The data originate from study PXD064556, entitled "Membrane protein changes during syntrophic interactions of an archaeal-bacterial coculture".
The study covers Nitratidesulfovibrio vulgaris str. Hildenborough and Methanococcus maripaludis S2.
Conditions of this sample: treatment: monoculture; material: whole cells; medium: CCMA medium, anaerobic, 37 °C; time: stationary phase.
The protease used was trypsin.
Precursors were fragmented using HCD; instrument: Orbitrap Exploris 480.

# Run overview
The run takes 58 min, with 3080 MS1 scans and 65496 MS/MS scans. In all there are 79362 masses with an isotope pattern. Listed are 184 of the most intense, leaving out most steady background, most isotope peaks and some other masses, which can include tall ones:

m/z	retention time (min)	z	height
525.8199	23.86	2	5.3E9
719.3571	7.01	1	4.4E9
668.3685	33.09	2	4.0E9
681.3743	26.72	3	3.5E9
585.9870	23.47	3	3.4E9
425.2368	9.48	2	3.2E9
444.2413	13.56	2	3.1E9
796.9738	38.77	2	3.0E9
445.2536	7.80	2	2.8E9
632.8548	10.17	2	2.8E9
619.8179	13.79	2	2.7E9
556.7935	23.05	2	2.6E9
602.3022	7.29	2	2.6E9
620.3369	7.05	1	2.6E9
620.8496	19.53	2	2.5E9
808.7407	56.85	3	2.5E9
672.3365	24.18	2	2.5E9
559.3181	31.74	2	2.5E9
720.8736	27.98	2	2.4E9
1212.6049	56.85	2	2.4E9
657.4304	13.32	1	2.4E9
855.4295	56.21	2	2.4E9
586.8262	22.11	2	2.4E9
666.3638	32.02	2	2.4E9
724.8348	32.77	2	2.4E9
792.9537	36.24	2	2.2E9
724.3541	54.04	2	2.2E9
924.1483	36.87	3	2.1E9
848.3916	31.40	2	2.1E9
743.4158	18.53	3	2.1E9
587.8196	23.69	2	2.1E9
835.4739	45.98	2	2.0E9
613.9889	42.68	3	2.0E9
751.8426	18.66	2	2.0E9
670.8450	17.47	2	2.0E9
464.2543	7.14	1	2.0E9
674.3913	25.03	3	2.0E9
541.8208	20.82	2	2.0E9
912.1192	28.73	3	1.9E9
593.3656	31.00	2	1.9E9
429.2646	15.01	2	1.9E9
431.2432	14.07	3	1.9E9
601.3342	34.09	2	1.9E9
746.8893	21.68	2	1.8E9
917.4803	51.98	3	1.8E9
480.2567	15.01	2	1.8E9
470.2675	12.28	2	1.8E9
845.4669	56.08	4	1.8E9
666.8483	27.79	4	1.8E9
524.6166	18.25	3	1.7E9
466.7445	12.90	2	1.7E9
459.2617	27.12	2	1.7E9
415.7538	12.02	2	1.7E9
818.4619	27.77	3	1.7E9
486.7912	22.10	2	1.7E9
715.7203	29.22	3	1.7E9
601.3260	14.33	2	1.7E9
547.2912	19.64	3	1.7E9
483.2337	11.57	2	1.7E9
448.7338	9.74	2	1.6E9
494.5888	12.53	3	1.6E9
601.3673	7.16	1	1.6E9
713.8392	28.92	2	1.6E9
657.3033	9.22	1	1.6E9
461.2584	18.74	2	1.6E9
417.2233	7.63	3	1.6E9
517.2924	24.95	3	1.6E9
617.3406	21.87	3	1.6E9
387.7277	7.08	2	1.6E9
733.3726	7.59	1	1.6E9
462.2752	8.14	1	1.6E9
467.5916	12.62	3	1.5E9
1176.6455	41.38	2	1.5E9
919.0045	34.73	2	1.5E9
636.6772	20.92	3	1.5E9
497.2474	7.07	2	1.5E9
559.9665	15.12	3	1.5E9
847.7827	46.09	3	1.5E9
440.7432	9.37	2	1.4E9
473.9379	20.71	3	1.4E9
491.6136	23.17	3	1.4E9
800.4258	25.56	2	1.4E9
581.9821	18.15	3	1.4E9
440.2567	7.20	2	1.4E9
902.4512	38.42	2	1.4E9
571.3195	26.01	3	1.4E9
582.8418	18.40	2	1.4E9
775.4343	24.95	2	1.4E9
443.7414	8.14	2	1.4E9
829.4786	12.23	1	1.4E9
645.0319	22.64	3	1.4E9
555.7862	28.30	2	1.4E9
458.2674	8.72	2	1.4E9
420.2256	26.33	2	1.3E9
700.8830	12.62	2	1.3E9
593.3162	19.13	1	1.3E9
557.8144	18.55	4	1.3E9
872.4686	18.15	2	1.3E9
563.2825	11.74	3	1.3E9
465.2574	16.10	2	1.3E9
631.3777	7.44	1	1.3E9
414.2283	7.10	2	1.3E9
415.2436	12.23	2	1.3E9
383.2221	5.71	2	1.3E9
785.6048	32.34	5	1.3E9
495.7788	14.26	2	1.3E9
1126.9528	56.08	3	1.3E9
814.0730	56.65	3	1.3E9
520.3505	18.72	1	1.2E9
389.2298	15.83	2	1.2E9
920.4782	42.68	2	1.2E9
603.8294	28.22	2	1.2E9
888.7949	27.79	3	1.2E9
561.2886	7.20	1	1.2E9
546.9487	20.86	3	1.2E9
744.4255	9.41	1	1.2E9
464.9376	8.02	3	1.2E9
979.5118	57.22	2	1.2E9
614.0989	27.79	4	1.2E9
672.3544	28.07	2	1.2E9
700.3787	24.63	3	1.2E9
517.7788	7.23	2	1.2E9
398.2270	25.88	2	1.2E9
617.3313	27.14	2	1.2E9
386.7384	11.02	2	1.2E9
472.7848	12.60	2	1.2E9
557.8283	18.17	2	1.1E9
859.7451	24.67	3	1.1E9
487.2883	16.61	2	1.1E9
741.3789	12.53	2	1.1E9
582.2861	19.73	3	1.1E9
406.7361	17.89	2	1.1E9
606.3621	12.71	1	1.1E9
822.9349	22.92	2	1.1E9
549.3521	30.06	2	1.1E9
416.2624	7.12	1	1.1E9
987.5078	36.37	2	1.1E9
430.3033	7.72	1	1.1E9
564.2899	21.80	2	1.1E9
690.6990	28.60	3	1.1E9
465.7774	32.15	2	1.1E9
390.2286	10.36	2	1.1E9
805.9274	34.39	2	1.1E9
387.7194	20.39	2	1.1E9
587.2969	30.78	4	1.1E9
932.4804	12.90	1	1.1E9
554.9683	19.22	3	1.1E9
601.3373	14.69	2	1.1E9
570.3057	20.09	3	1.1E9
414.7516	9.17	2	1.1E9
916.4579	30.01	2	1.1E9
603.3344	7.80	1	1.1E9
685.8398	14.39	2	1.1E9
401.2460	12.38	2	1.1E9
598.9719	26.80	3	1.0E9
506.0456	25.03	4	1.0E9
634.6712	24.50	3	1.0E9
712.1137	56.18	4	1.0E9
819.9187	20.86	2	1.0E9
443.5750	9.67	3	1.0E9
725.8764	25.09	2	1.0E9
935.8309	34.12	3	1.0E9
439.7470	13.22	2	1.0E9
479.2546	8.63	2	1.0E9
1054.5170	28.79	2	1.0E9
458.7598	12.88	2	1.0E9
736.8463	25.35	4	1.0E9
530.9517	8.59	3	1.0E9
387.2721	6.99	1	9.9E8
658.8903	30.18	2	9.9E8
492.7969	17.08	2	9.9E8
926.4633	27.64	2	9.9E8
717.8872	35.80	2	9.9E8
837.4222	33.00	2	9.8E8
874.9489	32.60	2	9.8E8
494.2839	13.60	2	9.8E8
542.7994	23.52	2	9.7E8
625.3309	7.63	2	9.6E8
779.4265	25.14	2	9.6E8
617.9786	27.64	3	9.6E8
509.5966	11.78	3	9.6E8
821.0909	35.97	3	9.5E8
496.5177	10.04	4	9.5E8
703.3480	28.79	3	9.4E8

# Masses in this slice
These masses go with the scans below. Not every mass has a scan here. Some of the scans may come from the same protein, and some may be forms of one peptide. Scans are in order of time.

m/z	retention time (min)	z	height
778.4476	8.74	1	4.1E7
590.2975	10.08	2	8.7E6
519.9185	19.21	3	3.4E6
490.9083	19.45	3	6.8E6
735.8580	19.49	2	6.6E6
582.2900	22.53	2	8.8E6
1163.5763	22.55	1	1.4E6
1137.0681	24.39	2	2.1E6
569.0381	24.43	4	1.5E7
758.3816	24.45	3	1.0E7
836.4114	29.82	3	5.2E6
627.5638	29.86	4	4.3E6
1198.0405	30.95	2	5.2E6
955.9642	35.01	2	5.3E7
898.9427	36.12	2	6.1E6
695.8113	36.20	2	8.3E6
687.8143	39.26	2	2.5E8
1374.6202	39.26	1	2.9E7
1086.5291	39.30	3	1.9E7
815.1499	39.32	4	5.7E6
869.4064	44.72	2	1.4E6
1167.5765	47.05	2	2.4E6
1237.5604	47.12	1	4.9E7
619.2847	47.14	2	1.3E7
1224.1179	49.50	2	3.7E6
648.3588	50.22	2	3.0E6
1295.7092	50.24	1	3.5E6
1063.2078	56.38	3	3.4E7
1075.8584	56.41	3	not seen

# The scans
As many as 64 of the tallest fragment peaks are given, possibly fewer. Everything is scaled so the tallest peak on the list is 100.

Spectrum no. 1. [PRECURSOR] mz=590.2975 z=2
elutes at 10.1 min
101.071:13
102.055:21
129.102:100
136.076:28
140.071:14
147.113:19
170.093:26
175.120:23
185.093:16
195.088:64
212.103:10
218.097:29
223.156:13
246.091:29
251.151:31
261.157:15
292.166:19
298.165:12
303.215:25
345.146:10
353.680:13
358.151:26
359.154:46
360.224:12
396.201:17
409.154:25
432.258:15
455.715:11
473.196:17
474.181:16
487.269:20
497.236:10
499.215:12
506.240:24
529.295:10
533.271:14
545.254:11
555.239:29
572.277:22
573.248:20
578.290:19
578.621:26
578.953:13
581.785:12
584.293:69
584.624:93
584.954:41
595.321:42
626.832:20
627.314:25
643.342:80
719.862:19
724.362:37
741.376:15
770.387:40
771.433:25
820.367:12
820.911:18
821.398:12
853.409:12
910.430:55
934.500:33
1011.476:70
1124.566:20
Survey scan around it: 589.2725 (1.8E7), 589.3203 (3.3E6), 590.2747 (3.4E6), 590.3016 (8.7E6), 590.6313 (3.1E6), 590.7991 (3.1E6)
Rank 1: NMYKPADVNK
Match probability: 99%
Identified fragments: 129.102 y1-H2O, 136.076 imm(Y), 147.113 y1, 218.097 a2, 246.091 b2, 261.157 y2, 360.224 y3, 409.154 b3, 533.271 y9^2+, 581.785 prec-NH3^2+, 643.342 y6, 771.433 y7, 820.367 b7, 934.500 y8

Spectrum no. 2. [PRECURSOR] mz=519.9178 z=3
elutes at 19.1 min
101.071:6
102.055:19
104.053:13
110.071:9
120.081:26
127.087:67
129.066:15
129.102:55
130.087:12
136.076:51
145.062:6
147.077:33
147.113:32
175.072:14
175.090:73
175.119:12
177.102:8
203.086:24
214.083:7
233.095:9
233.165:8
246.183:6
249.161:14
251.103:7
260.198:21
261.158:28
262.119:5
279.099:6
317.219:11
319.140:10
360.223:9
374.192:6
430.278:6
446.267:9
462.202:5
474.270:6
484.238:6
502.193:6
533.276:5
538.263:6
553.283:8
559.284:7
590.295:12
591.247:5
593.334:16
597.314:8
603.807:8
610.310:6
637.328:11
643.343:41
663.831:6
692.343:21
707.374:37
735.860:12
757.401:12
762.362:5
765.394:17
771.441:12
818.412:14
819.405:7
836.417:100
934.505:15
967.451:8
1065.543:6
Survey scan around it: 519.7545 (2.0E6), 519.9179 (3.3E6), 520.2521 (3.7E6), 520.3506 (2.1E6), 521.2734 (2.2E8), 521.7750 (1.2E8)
Compared with scan 1, this peptide measures about 378.15 Da heavier. Recurring here: that scan's y1, y2, y3, y6, y7, y8 and y9^2+.
Rank 1: SSGFNMYKPADVNK
Match probability: 99%
Identified fragments: 104.053 imm(M), 120.081 imm(F), 129.102 y1-H2O, 130.087 y1-NH3, 136.076 imm(Y), 147.077 a2, 147.113 y1, 175.072 b2, 214.083 b3-H2O, 261.158 y2, 319.140 int GFN, 360.223 y3, 533.276 y9^2+, 590.295 y10^2+, 591.247 b11-NH3^2+, 643.343 y6, 663.831 y11^2+, 692.343 y12^2+, 735.860 y13^2+, 771.441 y7, 934.505 y8, 1065.543 y9

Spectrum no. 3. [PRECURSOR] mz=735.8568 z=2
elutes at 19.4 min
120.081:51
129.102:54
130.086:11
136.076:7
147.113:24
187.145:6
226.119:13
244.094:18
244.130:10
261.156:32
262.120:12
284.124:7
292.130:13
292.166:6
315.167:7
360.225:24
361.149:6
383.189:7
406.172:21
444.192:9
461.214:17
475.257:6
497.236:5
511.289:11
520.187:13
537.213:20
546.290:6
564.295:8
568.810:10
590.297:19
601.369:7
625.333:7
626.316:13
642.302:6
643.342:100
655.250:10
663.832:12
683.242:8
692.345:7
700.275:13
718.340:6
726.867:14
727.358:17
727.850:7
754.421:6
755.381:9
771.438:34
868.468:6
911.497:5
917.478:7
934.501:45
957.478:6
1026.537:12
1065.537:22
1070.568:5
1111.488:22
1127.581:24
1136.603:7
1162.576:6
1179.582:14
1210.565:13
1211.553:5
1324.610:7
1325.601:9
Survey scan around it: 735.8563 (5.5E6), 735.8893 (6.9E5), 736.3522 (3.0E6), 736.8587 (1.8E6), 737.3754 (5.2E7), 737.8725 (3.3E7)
Against scan 2, the neutral mass is about 87.03 Da lighter. Shared peaks include scan 2's y3, y6, y7, y8, y9, y10^2+, y11^2+ and y12^2+.
Rank 1: SGFNMYKPADVNK
Match probability: 99%
Identified fragments: 120.081 imm(F), 129.102 y1-H2O, 130.086 y1-NH3, 136.076 imm(Y), 147.113 y1, 244.130 y2-NH3, 261.156 y2, 262.120 int FN, 284.124 int PAD, 292.130 b3, 292.166 int YK, 360.225 y3, 406.172 b4, 475.257 y4, 497.236 int PADVN, 520.187 b5-NH3, 537.213 b5, 546.290 y5, 590.297 y10^2+, 625.333 y6-H2O, 626.316 y6-NH3, 643.342 y6, 663.832 y11^2+, 692.345 y12^2+, 700.275 b6, 771.438 y7, 917.478 y8-NH3, 934.501 y8, 1065.537 y9, 1111.488 b10, 1179.582 y10, 1210.565 b11, 1324.610 b12

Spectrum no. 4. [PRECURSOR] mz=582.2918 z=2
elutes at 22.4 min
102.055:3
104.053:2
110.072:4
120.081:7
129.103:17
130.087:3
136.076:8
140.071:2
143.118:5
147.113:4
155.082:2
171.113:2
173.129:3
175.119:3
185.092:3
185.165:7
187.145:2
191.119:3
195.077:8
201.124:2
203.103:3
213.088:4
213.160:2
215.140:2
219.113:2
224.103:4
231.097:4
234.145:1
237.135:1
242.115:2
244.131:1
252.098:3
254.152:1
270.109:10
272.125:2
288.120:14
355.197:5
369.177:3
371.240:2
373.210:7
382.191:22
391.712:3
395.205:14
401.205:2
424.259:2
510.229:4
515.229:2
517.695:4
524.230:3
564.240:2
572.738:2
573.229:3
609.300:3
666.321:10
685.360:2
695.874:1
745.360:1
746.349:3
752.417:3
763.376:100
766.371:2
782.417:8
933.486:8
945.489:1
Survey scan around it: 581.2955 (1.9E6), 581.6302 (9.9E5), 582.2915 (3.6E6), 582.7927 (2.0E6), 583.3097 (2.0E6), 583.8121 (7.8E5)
Rank 1: ETGLPGVDYGR
Match probability: 99%
Identified fragments: 102.055 a1, 136.076 imm(Y), 143.118 int GL-CO, 155.082 int PG, 171.113 int GL, 175.119 y1, 203.103 a2, 213.088 b2-H2O, 231.097 b2, 254.152 int PGV, 270.109 b3-H2O, 272.125 int GVD, 288.120 b3, 369.177 int PGVD, 373.210 a4, 382.191 y7^2+, 395.205 y3, 401.205 b4, 510.229 y4, 609.300 y5, 666.321 y6, 745.360 y7-H2O, 746.349 y7-NH3, 763.376 y7, 933.486 y9

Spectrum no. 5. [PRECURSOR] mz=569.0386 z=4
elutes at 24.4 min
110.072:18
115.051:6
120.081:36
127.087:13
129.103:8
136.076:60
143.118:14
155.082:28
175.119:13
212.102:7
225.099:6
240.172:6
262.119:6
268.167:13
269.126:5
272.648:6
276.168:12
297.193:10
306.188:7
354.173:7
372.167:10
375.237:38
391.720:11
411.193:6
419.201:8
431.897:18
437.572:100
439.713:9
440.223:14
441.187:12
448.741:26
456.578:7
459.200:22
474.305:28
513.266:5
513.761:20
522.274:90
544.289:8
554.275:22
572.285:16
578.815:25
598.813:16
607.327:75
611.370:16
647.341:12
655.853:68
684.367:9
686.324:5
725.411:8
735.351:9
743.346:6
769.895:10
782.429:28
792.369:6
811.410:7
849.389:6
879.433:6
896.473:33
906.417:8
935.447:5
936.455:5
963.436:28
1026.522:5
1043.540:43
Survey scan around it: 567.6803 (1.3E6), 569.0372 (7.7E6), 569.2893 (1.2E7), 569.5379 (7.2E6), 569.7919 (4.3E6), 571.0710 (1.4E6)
Rank 1: FSHSIYGGGGPGIFNGNHVVTR
Match probability: 99%
Identified fragments: 110.072 imm(H), 115.051 int GG, 120.081 imm(F), 127.087 int GP-CO, 136.076 imm(Y), 155.082 int GP, 175.119 y1, 212.102 int GGP, 225.099 int SH, 262.119 int FN, 268.167 int PGI, 269.126 int GGGP, 276.168 y2, 306.188 y5^2+, 372.167 b3, 375.237 y3, 391.720 y7^2+, 437.572 y12^3+, 440.223 y8-NH3^2+, 441.187 b4-H2O, 448.741 y8^2+, 456.578 y13^3+, 459.200 b4, 474.305 y4, 513.266 y9-H2O^2+, 513.761 y9-NH3^2+, 522.274 y9^2+, 544.289 a5, 554.275 b5-H2O, 572.285 b5, 578.815 y10^2+, 598.813 y11-NH3^2+, 607.327 y11^2+, 611.370 y5, 647.341 y12-NH3^2+, 655.853 y12^2+, 684.367 y13^2+, 725.411 y6, 735.351 b6, 769.895 y16^2+, 782.429 y7, 792.369 b7, 849.389 b8, 896.473 y8, 906.417 b9, 963.436 b10, 1026.522 y9-NH3, 1043.540 y9

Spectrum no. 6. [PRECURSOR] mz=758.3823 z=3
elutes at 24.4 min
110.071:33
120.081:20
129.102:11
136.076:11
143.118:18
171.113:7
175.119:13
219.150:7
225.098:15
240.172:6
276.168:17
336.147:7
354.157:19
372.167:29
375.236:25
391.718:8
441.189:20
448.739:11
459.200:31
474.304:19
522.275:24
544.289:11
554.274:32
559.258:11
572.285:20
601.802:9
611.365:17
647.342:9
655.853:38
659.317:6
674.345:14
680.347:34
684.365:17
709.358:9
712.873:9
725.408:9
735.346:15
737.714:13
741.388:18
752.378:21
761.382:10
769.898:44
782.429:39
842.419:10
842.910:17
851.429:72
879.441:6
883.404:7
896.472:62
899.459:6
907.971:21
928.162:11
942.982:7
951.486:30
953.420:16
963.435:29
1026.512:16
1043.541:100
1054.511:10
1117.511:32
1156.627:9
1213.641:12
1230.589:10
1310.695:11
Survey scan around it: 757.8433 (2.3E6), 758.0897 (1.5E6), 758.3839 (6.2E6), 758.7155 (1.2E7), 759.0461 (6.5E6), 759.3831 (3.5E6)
Same neutral mass as scan 5, in a different charge state and at about the same time. Shared peaks include scan 5's y7^2+, y8, y8^2+, y9, y9^2+, y12^2+, y13^2+ and y16^2+.
Rank 1: FSHSIYGGGGPGIFNGNHVVTR
Match probability: 99%
Identified fragments: 110.071 imm(H), 120.081 imm(F), 136.076 imm(Y), 143.118 int GI-CO, 171.113 int GI, 175.119 y1, 225.098 int SH, 276.168 y2, 354.157 b3-H2O, 372.167 b3, 375.236 y3, 391.718 y7^2+, 441.189 b4-H2O, 448.739 y8^2+, 459.200 b4, 474.304 y4, 522.275 y9^2+, 544.289 a5, 554.274 b5-H2O, 559.258 b12^2+, 572.285 b5, 611.365 y5, 647.342 y12-NH3^2+, 655.853 y12^2+, 680.347 y20^3+, 684.365 y13^2+, 709.358 y21^3+, 712.873 y14^2+, 725.408 y6, 735.346 b6, 741.388 y15^2+, 752.378 prec-H2O^3+, 761.382 y16-NH3^2+, 769.898 y16^2+, 782.429 y7, 842.419 y17-H2O^2+, 842.910 y17-NH3^2+, 851.429 y17^2+, 879.441 y8-NH3, 896.472 y8, 899.459 y18-NH3^2+, 907.971 y18^2+, 942.982 y19-NH3^2+, 951.486 y19^2+, 963.435 b10, 1026.512 y9-NH3, 1043.541 y9, 1117.511 b12, 1156.627 y10, 1213.641 y11, 1230.589 b13, 1310.695 y12

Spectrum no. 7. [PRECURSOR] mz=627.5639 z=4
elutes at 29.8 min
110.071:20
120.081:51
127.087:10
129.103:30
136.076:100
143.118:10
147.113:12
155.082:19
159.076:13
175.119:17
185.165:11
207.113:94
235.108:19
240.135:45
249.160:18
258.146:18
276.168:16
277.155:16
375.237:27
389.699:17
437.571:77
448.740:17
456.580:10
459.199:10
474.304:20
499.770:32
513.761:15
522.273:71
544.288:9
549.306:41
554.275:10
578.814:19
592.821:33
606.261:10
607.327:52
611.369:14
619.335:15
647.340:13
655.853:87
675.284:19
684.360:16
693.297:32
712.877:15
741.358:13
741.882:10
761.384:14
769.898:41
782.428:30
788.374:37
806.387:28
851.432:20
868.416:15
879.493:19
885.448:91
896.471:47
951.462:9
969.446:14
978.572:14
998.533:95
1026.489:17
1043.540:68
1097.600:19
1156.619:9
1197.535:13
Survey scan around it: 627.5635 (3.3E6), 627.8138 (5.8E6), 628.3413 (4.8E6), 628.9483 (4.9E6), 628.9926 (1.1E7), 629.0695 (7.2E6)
Against scan 5, this peptide measures about 234.10 Da heavier. The peaks in common include that scan's y9^2+, y10^2+, y11^2+, y12^2+, y12^3+, y13^2+, y13^3+ and y16^2+. Shifted by that mass: that scan's b3 to 606.261 (b5 here), b4 to 693.297 (b6 here), b5 to 806.387 (b7 here), b6 to 969.446 (b8 here), b10 to 1197.535 (b12 here).
Rank 1: SFFSHSIYGGGGPGIFNGNHVVTR
Match probability: 99%
Identified fragments: 110.071 imm(H), 120.081 imm(F), 127.087 int GP-CO, 136.076 imm(Y), 155.082 int GP, 175.119 y1, 207.113 a2, 235.108 b2, 249.160 int IY-CO, 276.168 y2, 277.155 int IY, 375.237 y3, 437.571 y12^3+, 448.740 y8^2+, 456.580 y13^3+, 459.199 int FSHS, 474.304 y4, 513.761 y9-NH3^2+, 522.273 y9^2+, 578.814 y10^2+, 606.261 b5, 607.327 y11^2+, 611.369 y5, 647.340 y12-NH3^2+, 655.853 y12^2+, 675.284 b6-H2O, 684.360 y13^2+, 693.297 b6, 712.877 y14^2+, 761.384 y16-NH3^2+, 769.898 y16^2+, 782.428 y7, 788.374 b7-H2O, 806.387 b7, 851.432 y17^2+, 896.471 y8, 969.446 b8, 1043.540 y9, 1156.619 y10, 1197.535 b12

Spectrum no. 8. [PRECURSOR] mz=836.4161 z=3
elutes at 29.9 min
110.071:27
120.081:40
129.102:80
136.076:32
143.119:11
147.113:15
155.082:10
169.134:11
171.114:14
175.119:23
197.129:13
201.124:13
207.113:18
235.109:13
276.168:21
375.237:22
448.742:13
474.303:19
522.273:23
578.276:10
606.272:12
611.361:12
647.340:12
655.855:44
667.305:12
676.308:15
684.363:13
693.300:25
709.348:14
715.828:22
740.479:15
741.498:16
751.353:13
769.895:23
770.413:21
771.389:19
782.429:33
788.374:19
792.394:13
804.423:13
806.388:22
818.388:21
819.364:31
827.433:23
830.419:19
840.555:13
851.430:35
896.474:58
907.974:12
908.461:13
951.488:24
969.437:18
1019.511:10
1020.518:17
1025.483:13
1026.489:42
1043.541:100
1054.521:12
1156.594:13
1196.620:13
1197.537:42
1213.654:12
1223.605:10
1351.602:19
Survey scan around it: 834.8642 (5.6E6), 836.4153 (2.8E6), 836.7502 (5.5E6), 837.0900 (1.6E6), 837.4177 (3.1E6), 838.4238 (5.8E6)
The same neutral mass as scan 7, in a different charge state and at about the same time. The peaks in common include scan 7's y8, y8^2+, y9, y9^2+, y12^2+, y13^2+, y16^2+ and y17^2+.
Rank 1: SFFSHSIYGGGGPGIFNGNHVVTR
Match probability: 99%
Identified fragments: 110.071 imm(H), 120.081 imm(F), 136.076 imm(Y), 143.119 int GI-CO, 155.082 int GP, 171.114 int GI, 175.119 y1, 201.124 int SI, 207.113 a2, 235.109 b2, 276.168 y2, 375.237 y3, 448.742 y8^2+, 474.303 y4, 522.273 y9^2+, 578.276 a5, 606.272 b5, 611.361 y5, 647.340 y12-NH3^2+, 655.855 y12^2+, 667.305 b14-H2O^2+, 676.308 b14^2+, 684.363 y13^2+, 693.300 b6, 769.895 y16^2+, 782.429 y7, 788.374 b7-H2O, 806.388 b7, 830.419 prec-H2O^3+, 851.430 y17^2+, 896.474 y8, 907.974 y18^2+, 951.488 y19^2+, 969.437 b8, 1043.541 y9, 1054.521 y21-H2O^2+, 1196.620 y11-NH3, 1197.537 b12, 1213.654 y11, 1351.602 b14

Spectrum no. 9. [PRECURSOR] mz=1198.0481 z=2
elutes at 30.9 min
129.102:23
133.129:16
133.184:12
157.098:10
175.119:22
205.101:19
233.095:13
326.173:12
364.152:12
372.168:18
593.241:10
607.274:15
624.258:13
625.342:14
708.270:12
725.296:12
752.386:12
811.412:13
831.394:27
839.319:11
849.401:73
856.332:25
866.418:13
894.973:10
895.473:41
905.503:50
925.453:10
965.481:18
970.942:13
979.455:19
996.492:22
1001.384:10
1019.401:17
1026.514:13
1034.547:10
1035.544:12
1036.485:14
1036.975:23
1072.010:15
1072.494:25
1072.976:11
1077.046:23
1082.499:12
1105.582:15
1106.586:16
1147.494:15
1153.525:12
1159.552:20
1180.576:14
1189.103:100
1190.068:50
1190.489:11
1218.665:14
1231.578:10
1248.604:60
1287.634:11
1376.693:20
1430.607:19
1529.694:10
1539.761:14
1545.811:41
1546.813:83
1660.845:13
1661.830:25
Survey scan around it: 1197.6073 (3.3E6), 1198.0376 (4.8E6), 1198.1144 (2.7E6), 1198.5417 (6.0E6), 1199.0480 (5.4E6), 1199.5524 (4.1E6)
Rank 1: TMSSGFNMYKPADVNKWNAYA
Match probability: 99%
Identified fragments: 205.101 a2, 233.095 b2, 372.168 int WNA, 593.241 b6-H2O, 708.270 b7-NH3, 725.296 b7, 752.386 y6, 839.319 b8-NH3, 849.401 y7-NH3, 856.332 b8, 866.418 y7, 965.481 y8, 970.942 b17-NH3^2+, 979.455 b17^2+, 1001.384 b9-H2O, 1019.401 b9, 1036.485 b18^2+, 1072.010 b19^2+, 1147.494 b10, 1153.525 b20^2+, 1231.578 y11-NH3, 1248.604 y11, 1376.693 y12, 1430.607 b13, 1529.694 b14, 1539.761 y13

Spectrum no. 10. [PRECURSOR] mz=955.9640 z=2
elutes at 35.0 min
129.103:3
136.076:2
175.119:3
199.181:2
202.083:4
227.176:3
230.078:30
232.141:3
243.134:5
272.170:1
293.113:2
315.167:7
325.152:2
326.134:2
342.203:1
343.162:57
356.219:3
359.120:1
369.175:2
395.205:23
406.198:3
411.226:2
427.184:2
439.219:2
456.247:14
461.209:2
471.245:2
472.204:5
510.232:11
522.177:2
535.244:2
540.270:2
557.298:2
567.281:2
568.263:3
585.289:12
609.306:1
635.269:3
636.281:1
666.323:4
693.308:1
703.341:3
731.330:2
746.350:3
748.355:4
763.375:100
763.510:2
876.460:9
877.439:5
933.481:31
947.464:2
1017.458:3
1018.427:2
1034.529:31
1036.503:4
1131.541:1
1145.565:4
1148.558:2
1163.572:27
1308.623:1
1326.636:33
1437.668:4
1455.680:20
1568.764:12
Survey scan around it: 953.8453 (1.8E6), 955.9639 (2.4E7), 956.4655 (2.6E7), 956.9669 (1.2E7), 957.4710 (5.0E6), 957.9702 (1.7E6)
Against scan 4, this peptide measures about 747.34 Da heavier. Recurring here: that scan's y1, y3, y4, y5, y6, y7 and y9. Moved by the same mass: that scan's b4 to 1148.558 (b10 here).
Rank 1: NDILEYETGLPGVDYGR
Match probability: 99%
Identified fragments: 136.076 imm(Y), 175.119 y1, 199.181 int IL-CO, 202.083 a2, 227.176 int IL, 230.078 b2, 232.141 y2, 243.134 int LE, 293.113 int EY, 315.167 a3, 325.152 b3-H2O, 326.134 b3-NH3, 342.203 int DIL, 343.162 b3, 356.219 int ILE, 369.175 int PGVD, 395.205 y3, 406.198 int LEY, 439.219 b4-NH3, 456.247 b4, 471.245 int DILE, 510.232 y4, 535.244 int LEYE, 557.298 a5, 567.281 b5-H2O, 568.263 b5-NH3, 585.289 b5, 609.306 y5, 666.323 y6, 731.330 b6-NH3, 746.350 y7-NH3, 748.355 b6, 763.375 y7, 876.460 y8, 933.481 y9, 1017.458 b9-H2O, 1034.529 y10, 1145.565 y11-H2O, 1148.558 b10, 1163.572 y11, 1308.623 y12-H2O, 1326.636 y12, 1437.668 y13-H2O, 1455.680 y13, 1568.764 y14

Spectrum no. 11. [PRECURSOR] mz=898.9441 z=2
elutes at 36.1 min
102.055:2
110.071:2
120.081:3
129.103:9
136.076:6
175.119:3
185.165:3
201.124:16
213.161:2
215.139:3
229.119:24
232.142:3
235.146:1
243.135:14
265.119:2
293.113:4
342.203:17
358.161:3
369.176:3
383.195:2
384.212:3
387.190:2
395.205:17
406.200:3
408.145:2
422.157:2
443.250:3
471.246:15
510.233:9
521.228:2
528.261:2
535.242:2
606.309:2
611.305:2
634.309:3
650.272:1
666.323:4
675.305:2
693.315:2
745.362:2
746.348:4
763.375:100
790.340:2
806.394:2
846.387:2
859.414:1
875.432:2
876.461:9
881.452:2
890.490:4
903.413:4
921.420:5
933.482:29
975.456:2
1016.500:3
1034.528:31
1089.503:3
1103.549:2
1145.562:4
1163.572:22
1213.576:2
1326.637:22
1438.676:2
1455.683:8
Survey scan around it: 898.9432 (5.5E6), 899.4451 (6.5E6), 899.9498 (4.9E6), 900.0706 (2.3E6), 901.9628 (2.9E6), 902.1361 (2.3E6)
Against scan 10, this peptide measures about 114.04 Da lighter. The peaks in common include that scan's y6, y7, y8, y9, y10, y11, y12 and y13. Shifted by that mass: scan 10's b3 to 229.119 (b2 here), b4 to 342.203 (b3 here), b5 to 471.246 (b4 here), b6 to 634.309 (b5 here).
Rank 1: DILEYETGLPGVDYGR
Match probability: 99%
Identified fragments: 102.055 imm(E), 136.076 imm(Y), 175.119 y1, 201.124 a2, 215.139 int LE-CO, 229.119 b2, 232.142 y2, 243.135 int LE, 265.119 int EY-CO, 293.113 int EY, 342.203 b3, 369.176 int PGVD, 395.205 y3, 406.200 int LEY, 422.157 int EYE, 443.250 a4, 471.246 b4, 510.233 y4, 535.242 int LEYE, 634.309 b5, 666.323 y6, 745.362 y7-H2O, 746.348 y7-NH3, 763.375 y7, 846.387 b7-H2O, 876.461 y8, 903.413 b8-H2O, 921.420 b8, 933.482 y9, 1016.500 b9-H2O, 1034.528 y10, 1145.562 y11-H2O, 1163.572 y11, 1326.637 y12, 1455.683 y13

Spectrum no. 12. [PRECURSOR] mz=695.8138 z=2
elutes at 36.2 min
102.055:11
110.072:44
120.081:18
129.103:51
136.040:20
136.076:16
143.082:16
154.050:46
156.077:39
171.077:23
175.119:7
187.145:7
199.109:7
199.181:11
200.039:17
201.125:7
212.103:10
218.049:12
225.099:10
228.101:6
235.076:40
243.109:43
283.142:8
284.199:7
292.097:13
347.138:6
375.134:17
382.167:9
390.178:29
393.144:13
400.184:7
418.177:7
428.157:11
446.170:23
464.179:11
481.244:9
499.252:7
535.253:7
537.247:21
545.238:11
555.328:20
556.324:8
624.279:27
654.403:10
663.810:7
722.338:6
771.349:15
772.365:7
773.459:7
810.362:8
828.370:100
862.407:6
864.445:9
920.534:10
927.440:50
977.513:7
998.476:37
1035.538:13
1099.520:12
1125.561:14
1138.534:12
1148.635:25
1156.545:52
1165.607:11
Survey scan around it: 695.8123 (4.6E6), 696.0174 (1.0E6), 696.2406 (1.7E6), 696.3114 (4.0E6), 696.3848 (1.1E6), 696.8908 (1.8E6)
Rank 1: SM(+15.99)GTAVGFSFFSH
Match probability: 99%
Identified fragments: 110.072 imm(H), 120.081 imm(F), 156.077 y1, 171.077 b2-CH4SO, 225.099 y2-H2O, 235.076 b2, 243.109 y2, 292.097 b3, 375.134 b4-H2O, 390.178 y3, 393.144 b4, 400.184 b5-CH4SO, 446.170 b5-H2O, 464.179 b5, 499.252 b6-CH4SO, 537.247 y4, 545.238 b6-H2O, 624.279 y5, 663.810 prec-CH4SO^2+, 771.349 y6, 810.362 y7-H2O, 828.370 y7, 927.440 y8, 998.476 y9, 1099.520 y10, 1138.534 y11-H2O, 1156.545 y11

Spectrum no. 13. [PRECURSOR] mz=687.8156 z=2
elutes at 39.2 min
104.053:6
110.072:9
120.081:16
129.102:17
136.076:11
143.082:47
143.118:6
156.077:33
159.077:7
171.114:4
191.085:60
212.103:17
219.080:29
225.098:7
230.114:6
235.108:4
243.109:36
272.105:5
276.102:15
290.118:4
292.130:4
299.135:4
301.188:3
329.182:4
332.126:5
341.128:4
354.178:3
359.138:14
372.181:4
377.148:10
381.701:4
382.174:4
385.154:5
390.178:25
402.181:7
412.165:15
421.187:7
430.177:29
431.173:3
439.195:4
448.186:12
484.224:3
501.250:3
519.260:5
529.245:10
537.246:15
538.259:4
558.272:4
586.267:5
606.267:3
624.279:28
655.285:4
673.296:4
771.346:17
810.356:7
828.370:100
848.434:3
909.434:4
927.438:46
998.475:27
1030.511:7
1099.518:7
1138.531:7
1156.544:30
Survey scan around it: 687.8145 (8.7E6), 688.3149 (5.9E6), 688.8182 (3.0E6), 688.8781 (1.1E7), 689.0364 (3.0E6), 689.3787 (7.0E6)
Relative to scan 12, this peptide measures about 16.00 Da lighter. The peaks in common include scan 12's y4, y5, y6, y7, y8, y9, y10 and y11. Moved by the same mass: scan 12's b2 to 219.080, b3 to 276.102, b4 to 377.148, b5 to 448.186.
Rank 1: SMGTAVGFSFFSH
Match probability: 99%
Identified fragments: 104.053 imm(M), 110.072 imm(H), 120.081 imm(F), 143.118 int AV-CO, 156.077 y1, 159.077 int GT, 171.114 int AV, 191.085 a2, 212.103 int GTA-H2O, 219.080 b2, 225.098 y2-H2O, 230.114 int GTA, 235.108 int FS, 243.109 y2, 272.105 int MGT-H2O, 276.102 b3, 290.118 int MGT, 292.130 int GFS, 329.182 int GTAV, 359.138 b4-H2O, 377.148 b4, 382.174 int FSF, 390.178 y3, 430.177 b5-H2O, 439.195 int GFSF, 448.186 b5, 529.245 b6-H2O, 537.246 y4, 586.267 b7-H2O, 606.267 y5-H2O, 624.279 y5, 771.346 y6, 810.356 y7-H2O, 828.370 y7, 909.434 y8-H2O, 927.438 y8, 998.475 y9, 1099.518 y10, 1138.531 y11-H2O, 1156.544 y11

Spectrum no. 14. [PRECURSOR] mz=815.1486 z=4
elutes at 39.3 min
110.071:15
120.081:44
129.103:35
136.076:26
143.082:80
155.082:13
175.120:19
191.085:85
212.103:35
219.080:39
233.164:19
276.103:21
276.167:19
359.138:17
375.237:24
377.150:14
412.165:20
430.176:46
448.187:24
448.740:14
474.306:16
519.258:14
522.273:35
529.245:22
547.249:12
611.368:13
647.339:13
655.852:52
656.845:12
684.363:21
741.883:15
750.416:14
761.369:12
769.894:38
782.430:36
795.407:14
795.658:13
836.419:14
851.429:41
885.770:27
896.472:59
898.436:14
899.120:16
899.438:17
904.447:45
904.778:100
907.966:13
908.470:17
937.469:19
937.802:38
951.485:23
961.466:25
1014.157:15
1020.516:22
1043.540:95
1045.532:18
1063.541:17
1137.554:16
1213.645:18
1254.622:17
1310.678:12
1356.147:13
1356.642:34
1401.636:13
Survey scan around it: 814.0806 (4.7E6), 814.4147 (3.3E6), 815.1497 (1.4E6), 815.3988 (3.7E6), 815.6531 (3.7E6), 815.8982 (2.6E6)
Relative to scan 7, this peptide measures about 750.34 Da heavier. Recurring here: scan 7's y8, y8^2+, y9, y9^2+, y12^2+, y13^2+, y16^2+ and y17^2+.
Rank 1: SMGTAVGFSFFSHSIYGGGGPGIFNGNHVVTR
Match probability: 99%
Identified fragments: 110.071 imm(H), 120.081 imm(F), 136.076 imm(Y), 155.082 int GP, 175.120 y1, 191.085 a2, 212.103 int GGP, 219.080 b2, 276.103 b3, 276.167 y2, 359.138 b4-H2O, 375.237 y3, 377.150 b4, 430.176 b5-H2O, 448.187 b5, 448.740 y8^2+, 474.306 y4, 519.258 a6, 522.273 y9^2+, 529.245 b6-H2O, 547.249 b6, 611.368 y5, 647.339 y12-NH3^2+, 655.852 y12^2+, 684.363 y13^2+, 769.894 y16^2+, 782.430 y7, 836.419 y24^3+, 851.429 y17^2+, 896.472 y8, 904.447 y26^3+, 904.778 y26^3+ M+1, 907.966 y18^2+, 908.470 y18^2+ M+1, 937.469 y27^3+, 937.802 y27^3+ M+1, 951.485 y19^2+, 1043.540 y9, 1063.541 y21^2+, 1213.645 y11, 1356.147 y26^2+, 1356.642 y26^2+ M+1

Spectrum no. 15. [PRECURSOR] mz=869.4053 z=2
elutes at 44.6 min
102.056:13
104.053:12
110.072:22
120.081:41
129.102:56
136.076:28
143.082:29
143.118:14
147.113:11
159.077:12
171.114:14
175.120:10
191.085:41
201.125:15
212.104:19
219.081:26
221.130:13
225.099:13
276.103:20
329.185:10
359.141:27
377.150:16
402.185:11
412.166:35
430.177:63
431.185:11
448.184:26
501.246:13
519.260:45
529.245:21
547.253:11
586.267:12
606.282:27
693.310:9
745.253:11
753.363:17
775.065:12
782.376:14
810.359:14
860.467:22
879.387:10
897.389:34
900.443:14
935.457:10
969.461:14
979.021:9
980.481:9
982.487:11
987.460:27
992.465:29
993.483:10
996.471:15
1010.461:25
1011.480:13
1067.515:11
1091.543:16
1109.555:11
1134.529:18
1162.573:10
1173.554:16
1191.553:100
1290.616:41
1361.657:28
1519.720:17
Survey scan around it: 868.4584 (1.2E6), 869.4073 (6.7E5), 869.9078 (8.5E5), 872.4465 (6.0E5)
Relative to scan 13, this peptide measures about 363.18 Da heavier. Shared peaks include scan 13's b2, b3, b4 and b5. Shifted by that mass: scan 13's y1 to 519.260 (y4 here), y2 to 606.282 (y5 here), y3 to 753.363 (y6 here), y4 to 900.443 (y7 here), y5 to 987.460 (y8 here).
Rank 1: SMGTAVGFSFFSHSIY
Match probability: 99%
Identified fragments: 104.053 imm(M), 110.072 imm(H), 120.081 imm(F), 136.076 imm(Y), 143.118 int AV-CO, 159.077 int GT, 171.114 int AV, 191.085 a2, 201.125 int SI, 219.081 b2, 225.099 int SH, 276.103 b3, 329.185 int GTAV, 359.141 b4-H2O, 377.150 b4, 430.177 b5-H2O, 448.184 b5, 501.246 y4-H2O, 519.260 y4, 529.245 b6-H2O, 547.253 b6, 586.267 b7-H2O, 606.282 y5, 753.363 y6, 900.443 y7, 969.461 y8-H2O, 987.460 y8, 1134.529 y9, 1173.554 y10-H2O, 1191.553 y10, 1290.616 y11, 1361.657 y12, 1519.720 y14

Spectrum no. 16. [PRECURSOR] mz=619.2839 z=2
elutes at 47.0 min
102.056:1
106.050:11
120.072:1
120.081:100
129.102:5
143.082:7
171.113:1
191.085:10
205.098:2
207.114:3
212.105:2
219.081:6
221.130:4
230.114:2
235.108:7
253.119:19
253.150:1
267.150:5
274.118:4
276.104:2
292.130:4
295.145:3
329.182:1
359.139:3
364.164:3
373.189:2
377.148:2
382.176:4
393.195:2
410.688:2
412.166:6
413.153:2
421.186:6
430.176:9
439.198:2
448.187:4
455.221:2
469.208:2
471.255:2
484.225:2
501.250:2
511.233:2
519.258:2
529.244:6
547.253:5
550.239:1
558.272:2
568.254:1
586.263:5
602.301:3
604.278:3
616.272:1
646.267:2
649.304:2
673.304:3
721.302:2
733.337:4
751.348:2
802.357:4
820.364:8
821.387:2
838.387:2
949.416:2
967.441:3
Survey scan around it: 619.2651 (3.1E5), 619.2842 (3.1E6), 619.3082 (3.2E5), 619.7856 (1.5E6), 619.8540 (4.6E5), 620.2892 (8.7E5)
Against scan 13, the neutral mass is about 137.06 Da lighter. Shared peaks include that scan's b2, b3, b4 and b5. Moved by the same mass: that scan's y2 to 106.050 (y1 here), y3 to 253.119 (y2 here).
Rank 1: SMGTAVGFSFFS
Match probability: 99%
Identified fragments: 106.050 y1, 120.081 imm(F), 171.113 int AV, 191.085 a2, 205.098 int GF, 212.105 int GTA-H2O, 219.081 b2, 230.114 int GTA, 235.108 y2-H2O, 253.119 y2, 267.150 int FF-CO, 274.118 int GFS-H2O, 276.104 b3, 292.130 int GFS, 295.145 int FF, 329.182 int GTAV, 359.139 b4-H2O, 377.148 b4, 382.176 y3-H2O, 430.176 b5-H2O, 439.198 int GFSF, 448.187 b5, 469.208 y4-H2O, 519.258 a6, 529.244 b6-H2O, 547.253 b6, 586.263 b7-H2O, 604.278 b7, 616.272 y5-H2O, 673.304 y6-H2O, 733.337 b8-H2O, 751.348 b8, 820.364 b9-H2O, 838.387 b9, 967.441 b10-H2O

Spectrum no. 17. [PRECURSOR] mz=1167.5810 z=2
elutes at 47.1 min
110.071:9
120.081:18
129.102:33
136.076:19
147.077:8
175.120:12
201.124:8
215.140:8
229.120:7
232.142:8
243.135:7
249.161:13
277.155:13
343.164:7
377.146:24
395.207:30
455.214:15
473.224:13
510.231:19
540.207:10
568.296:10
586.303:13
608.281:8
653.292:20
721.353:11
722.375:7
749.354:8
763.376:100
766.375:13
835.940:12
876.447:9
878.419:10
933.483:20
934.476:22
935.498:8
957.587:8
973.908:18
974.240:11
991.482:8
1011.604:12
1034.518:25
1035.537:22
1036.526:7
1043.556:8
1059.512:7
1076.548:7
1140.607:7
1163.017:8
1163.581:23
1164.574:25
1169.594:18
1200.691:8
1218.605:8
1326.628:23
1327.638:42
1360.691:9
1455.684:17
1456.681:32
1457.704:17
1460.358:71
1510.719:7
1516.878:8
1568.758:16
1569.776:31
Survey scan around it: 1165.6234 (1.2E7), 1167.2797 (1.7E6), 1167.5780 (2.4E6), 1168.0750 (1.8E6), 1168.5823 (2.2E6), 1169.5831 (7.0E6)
Against scan 10, the neutral mass is about 423.23 Da heavier. The peaks in common include scan 10's y7, y8, y9, y10, y11, y12, y13 and y14.
Rank 1: LYFNDILEYETGLPGVDYGR
Match probability: 99%
Identified fragments: 120.081 imm(F), 136.076 imm(Y), 175.120 y1, 232.142 y2, 249.161 a2, 277.155 b2, 343.164 int NDI, 377.146 int FND, 395.207 y3, 510.231 y4, 540.207 int YFND, 653.292 b5, 749.354 b6-NH3, 763.376 y7, 766.375 b6, 876.447 y8, 933.483 y9, 991.482 b8-NH3, 1034.518 y10, 1163.581 y11, 1326.628 y12, 1455.684 y13, 1568.758 y14

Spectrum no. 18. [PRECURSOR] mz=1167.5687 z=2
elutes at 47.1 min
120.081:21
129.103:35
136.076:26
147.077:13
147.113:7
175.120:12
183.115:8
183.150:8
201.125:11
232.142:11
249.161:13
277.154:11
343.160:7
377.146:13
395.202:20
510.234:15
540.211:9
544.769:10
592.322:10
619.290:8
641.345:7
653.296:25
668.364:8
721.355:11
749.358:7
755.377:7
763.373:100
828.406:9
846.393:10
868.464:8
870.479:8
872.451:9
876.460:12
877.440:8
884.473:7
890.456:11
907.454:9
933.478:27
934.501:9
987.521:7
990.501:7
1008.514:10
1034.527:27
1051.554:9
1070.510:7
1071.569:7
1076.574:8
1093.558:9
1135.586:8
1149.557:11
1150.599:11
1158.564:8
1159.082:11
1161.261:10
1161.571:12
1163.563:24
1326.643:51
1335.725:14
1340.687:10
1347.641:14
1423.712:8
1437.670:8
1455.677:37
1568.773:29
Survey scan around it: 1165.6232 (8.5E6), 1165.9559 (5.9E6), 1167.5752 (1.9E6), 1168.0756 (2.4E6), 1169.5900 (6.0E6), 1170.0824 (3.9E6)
Same precursor as scan 17 and at about the same time. Shared peaks include scan 17's y7, y8, y9, y10, y11, y12, y13 and y14.
Rank 1: LYFNDILEYETGLPGVDYGR
Match probability: 99%
Identified fragments: 120.081 imm(F), 136.076 imm(Y), 175.120 y1, 232.142 y2, 249.161 a2, 277.154 b2, 343.160 int NDI, 377.146 int FND, 395.202 y3, 510.234 y4, 540.211 int YFND, 653.296 b5, 749.358 b6-NH3, 763.373 y7, 876.460 y8, 933.478 y9, 990.501 b8-H2O, 1008.514 b8, 1034.527 y10, 1158.564 prec-H2O^2+, 1163.563 y11, 1326.643 y12, 1437.670 y13-H2O, 1455.677 y13, 1568.773 y14

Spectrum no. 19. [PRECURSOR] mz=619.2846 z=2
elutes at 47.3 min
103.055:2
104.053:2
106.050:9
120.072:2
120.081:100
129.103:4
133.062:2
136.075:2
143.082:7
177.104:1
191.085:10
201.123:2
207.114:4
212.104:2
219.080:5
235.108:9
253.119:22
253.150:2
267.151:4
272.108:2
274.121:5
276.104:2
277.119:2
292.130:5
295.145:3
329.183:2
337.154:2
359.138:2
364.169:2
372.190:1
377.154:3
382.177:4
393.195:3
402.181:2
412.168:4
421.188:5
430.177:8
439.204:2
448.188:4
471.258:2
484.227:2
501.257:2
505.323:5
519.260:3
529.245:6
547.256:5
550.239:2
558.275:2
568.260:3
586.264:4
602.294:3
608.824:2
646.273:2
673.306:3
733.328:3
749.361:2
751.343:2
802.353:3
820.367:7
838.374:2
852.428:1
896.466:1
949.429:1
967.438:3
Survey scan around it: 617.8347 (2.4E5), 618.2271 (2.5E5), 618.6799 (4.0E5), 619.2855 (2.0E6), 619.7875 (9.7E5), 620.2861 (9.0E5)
Same precursor as scan 16 and at about the same time. Recurring here: scan 16's b3, b4, b5, b6, b8, b9, y1 and y2.
Rank 1: SMGTAVGFSFFS
Match probability: 99%
Identified fragments: 104.053 imm(M), 106.050 y1, 120.081 imm(F), 191.085 a2, 219.080 b2, 235.108 y2-H2O, 253.119 y2, 267.151 int FF-CO, 274.121 int GFS-H2O, 276.104 b3, 292.130 int GFS, 295.145 int FF, 329.183 int GTAV, 359.138 b4-H2O, 377.154 b4, 382.177 y3-H2O, 430.177 b5-H2O, 448.188 b5, 519.260 a6, 529.245 b6-H2O, 547.256 b6, 586.264 b7-H2O, 673.306 y6-H2O, 733.328 b8-H2O, 751.343 b8, 820.367 b9-H2O, 838.374 b9, 967.438 b10-H2O

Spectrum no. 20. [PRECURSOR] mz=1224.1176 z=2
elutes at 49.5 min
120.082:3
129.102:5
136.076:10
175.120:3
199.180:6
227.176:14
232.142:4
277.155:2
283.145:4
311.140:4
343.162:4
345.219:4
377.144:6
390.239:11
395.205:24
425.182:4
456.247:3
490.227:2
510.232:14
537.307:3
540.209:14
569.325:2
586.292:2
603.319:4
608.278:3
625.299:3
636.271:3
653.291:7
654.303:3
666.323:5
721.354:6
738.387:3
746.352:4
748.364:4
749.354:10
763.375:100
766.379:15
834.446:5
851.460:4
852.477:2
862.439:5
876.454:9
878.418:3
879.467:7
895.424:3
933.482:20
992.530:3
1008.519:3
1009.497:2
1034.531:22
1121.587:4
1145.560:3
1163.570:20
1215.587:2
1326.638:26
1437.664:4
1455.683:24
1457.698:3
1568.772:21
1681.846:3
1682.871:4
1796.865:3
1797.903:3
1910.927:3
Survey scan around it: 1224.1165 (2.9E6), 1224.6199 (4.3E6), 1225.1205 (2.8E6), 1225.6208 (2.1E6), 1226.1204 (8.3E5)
Compared with scan 17, this peptide measures about 113.07 Da heavier. Recurring here: that scan's y7, y8, y9, y10, y11, y12, y13 and y14. Shifted by that mass: scan 17's b5 to 766.379 (b6 here), b6 to 879.467 (b7 here).
Rank 1: ILYFNDILEYETGLPGVDYGR
Match probability: 99%
Identified fragments: 120.082 imm(F), 136.076 imm(Y), 175.120 y1, 199.180 a2, 227.176 b2, 232.142 y2, 277.155 int LY, 283.145 int YF-CO, 311.140 int YF, 343.162 int NDI, 377.144 int FND, 390.239 b3, 395.205 y3, 425.182 int YFN, 456.247 int NDIL, 490.227 int FNDI, 510.232 y4, 537.307 b4, 540.209 int YFND, 666.323 y6, 738.387 a6, 746.352 y7-NH3, 748.364 b6-H2O, 749.354 b6-NH3, 763.375 y7, 766.379 b6, 862.439 b7-NH3, 876.454 y8, 879.467 b7, 933.482 y9, 1034.531 y10, 1121.587 b9, 1145.560 y11-H2O, 1163.570 y11, 1215.587 prec-NH3^2+, 1326.638 y12, 1437.664 y13-H2O, 1455.683 y13, 1568.772 y14, 1681.846 y15, 1796.865 y16, 1910.927 y17

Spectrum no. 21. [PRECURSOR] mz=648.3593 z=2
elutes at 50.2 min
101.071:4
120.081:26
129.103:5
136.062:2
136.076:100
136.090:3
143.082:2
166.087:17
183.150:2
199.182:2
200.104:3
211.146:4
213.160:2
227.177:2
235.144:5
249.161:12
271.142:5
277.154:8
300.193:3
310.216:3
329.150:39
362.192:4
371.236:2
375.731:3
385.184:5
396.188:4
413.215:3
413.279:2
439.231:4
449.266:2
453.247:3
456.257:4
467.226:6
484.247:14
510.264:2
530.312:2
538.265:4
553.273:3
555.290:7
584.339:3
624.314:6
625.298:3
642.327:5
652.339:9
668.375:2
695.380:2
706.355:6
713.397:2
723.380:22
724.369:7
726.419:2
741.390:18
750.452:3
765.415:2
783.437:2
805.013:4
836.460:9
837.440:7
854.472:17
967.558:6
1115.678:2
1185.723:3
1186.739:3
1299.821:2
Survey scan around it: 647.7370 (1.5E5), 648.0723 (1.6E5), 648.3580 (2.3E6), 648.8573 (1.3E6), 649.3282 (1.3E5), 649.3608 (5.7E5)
Rank 1: AAQNVASVILYF
Match probability: 99%
Identified fragments: 101.071 imm(Q), 120.081 imm(F), 136.076 imm(Y), 143.082 b2, 166.087 y1, 199.182 int IL-CO, 200.104 int AQ, 213.160 int VI, 227.177 int IL, 249.161 int LY-CO, 271.142 b3, 277.154 int LY, 300.193 int SVI, 329.150 y2, 385.184 b4, 413.215 int AQNV, 413.279 int SVIL, 456.257 a5, 467.226 b5-NH3, 484.247 b5, 538.265 b6-NH3, 555.290 b6, 624.314 b7-H2O, 625.298 b7-NH3, 642.327 b7, 713.397 a8, 723.380 b8-H2O, 724.369 b8-NH3, 741.390 b8, 836.460 b9-H2O, 837.440 b9-NH3, 854.472 b9, 967.558 b10

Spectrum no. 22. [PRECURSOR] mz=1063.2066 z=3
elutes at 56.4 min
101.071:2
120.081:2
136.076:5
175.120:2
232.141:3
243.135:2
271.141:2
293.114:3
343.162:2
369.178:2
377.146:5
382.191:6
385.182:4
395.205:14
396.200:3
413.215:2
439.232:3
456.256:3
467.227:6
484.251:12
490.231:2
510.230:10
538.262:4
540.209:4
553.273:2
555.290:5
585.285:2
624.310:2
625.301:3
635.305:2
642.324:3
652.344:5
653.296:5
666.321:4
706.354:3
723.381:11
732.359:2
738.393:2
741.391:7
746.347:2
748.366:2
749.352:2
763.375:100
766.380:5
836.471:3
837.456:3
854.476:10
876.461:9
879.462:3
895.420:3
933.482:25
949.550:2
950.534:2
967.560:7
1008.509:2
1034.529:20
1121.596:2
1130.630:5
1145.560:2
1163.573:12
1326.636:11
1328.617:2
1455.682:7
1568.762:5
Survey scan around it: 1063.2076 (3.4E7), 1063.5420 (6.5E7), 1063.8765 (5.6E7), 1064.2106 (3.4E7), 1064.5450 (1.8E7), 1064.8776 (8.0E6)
Compared with scan 20, this peptide measures about 740.38 Da heavier. Shared peaks include that scan's y7, y8, y9, y10, y11, y12, y13 and y14. Moved by the same mass: scan 20's b2 to 967.560 (b10 here), b3 to 1130.630 (b11 here).
Rank 1: AAQNVASVILYFNDILEYETGLPGVDYGR
Match probability: 99%
Identified fragments: 101.071 imm(Q), 120.081 imm(F), 136.076 imm(Y), 175.120 y1, 232.141 y2, 243.135 int LE, 271.141 b3, 293.114 int EY, 343.162 int NDI, 369.178 int PGVD, 377.146 int FND, 382.191 y7^2+, 385.182 b4, 395.205 y3, 413.215 int AQNV, 456.256 a5, 467.227 b5-NH3, 484.251 b5, 490.231 int FNDI, 510.230 y4, 538.262 b6-NH3, 540.209 int YFND, 555.290 b6, 624.310 b7-H2O, 625.301 b7-NH3, 642.324 b7, 666.321 y6, 723.381 b8-H2O, 741.391 b8, 746.347 y7-NH3, 763.375 y7, 836.471 b9-H2O, 837.456 b9-NH3, 854.476 b9, 876.461 y8, 933.482 y9, 949.550 b10-H2O, 950.534 b10-NH3, 967.560 b10, 1034.529 y10, 1130.630 b11, 1145.560 y11-H2O, 1163.573 y11, 1326.636 y12, 1455.682 y13, 1568.762 y14

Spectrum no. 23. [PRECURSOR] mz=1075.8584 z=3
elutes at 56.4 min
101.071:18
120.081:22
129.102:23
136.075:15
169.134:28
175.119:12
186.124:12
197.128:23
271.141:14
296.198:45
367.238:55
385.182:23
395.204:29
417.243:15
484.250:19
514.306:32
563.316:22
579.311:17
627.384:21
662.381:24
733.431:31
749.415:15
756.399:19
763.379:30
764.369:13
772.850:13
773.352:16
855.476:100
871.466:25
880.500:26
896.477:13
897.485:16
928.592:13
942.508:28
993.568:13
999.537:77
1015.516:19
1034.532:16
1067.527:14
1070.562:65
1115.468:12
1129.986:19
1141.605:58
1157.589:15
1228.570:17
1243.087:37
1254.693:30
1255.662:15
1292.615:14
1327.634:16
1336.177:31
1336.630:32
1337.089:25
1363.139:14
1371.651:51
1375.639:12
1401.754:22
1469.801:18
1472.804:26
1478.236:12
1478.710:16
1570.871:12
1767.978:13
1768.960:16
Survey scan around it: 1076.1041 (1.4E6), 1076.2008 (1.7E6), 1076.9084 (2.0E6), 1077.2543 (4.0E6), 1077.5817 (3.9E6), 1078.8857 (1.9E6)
Rank 1: AAQNVASVILYFNDILEYETGLPGVDYGR with a potassium ion in place of a proton (+37.956 Da) (unlocalised)
Match probability: 40%
Competing matches: none of these - 60%
Identified fragments: 101.071 imm(Q), 120.081 imm(F), 136.075 imm(Y), 175.119 y1, 271.141 b3, 385.182 b4, 395.204 y3, 484.250 b5, 763.379 y7, 1034.532 y10, 1129.986 y19^2+, 1243.087 y21^2+, 1292.615 y22^2+, 1327.634 y23-NH3^2+, 1363.139 y24-NH3^2+, 1371.651 y24^2+, 1478.236 y26^2+

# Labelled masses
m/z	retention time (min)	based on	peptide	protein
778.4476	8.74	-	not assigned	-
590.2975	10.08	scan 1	NMYKPADVNK	mcrB
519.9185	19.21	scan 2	SSGFNMYKPADVNK	mcrB
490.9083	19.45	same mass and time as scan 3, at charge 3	SGFNMYKPADVNK	mcrB
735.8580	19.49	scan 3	SGFNMYKPADVNK	mcrB
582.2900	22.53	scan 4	ETGLPGVDYGR	mcrB
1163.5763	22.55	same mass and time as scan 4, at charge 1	ETGLPGVDYGR	mcrB
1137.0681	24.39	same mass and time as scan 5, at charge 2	FSHSIYGGGGPGIFNGNHVVTR	mcrB
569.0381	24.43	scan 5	FSHSIYGGGGPGIFNGNHVVTR	mcrB
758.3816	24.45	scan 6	FSHSIYGGGGPGIFNGNHVVTR	mcrB
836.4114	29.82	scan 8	SFFSHSIYGGGGPGIFNGNHVVTR	mcrB
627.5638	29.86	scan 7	SFFSHSIYGGGGPGIFNGNHVVTR	mcrB
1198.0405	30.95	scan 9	TMSSGFNMYKPADVNKWNAYA	mcrB
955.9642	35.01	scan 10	NDILEYETGLPGVDYGR	mcrB
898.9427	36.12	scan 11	DILEYETGLPGVDYGR	mcrB
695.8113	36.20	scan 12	SM(+15.99)GTAVGFSFFSH	mcrB
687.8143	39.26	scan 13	SMGTAVGFSFFSH	mcrB
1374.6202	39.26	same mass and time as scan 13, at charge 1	SMGTAVGFSFFSH	mcrB
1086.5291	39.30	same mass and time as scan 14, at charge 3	SMGTAVGFSFFSHSIYGGGGPGIFNGNHVVTR	mcrB
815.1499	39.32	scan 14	SMGTAVGFSFFSHSIYGGGGPGIFNGNHVVTR	mcrB
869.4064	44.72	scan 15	SMGTAVGFSFFSHSIY	mcrB
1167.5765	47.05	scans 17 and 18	LYFNDILEYETGLPGVDYGR	mcrB
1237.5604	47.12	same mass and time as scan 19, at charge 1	SMGTAVGFSFFS	mcrB
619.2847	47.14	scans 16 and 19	SMGTAVGFSFFS	mcrB
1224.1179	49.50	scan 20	ILYFNDILEYETGLPGVDYGR	mcrB
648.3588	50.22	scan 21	AAQNVASVILYF	mcrB
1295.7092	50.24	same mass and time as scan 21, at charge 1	AAQNVASVILYF	mcrB
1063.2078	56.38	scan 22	AAQNVASVILYFNDILEYETGLPGVDYGR	mcrB
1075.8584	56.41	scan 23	AAQNVASVILYFNDILEYETGLPGVDYGR, carrying a potassium ion in place of a proton (+37.956 Da) at an undetermined site (only a guess)	mcrB, if the peptide is right

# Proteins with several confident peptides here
- Scans 1, 2, 3, 4, 5, 6, 7, 8, 9, 10, 11, 12, 13, 14, 15, 16, 17, 18, 19, 20, 21 and 22: 17 peptides of Methyl-coenzyme M reductase subunit beta (mcrB, Q6LWZ9). These scans cover residues 286-306 and 323-383 of its 443 residues. Scan 23 may belong here too.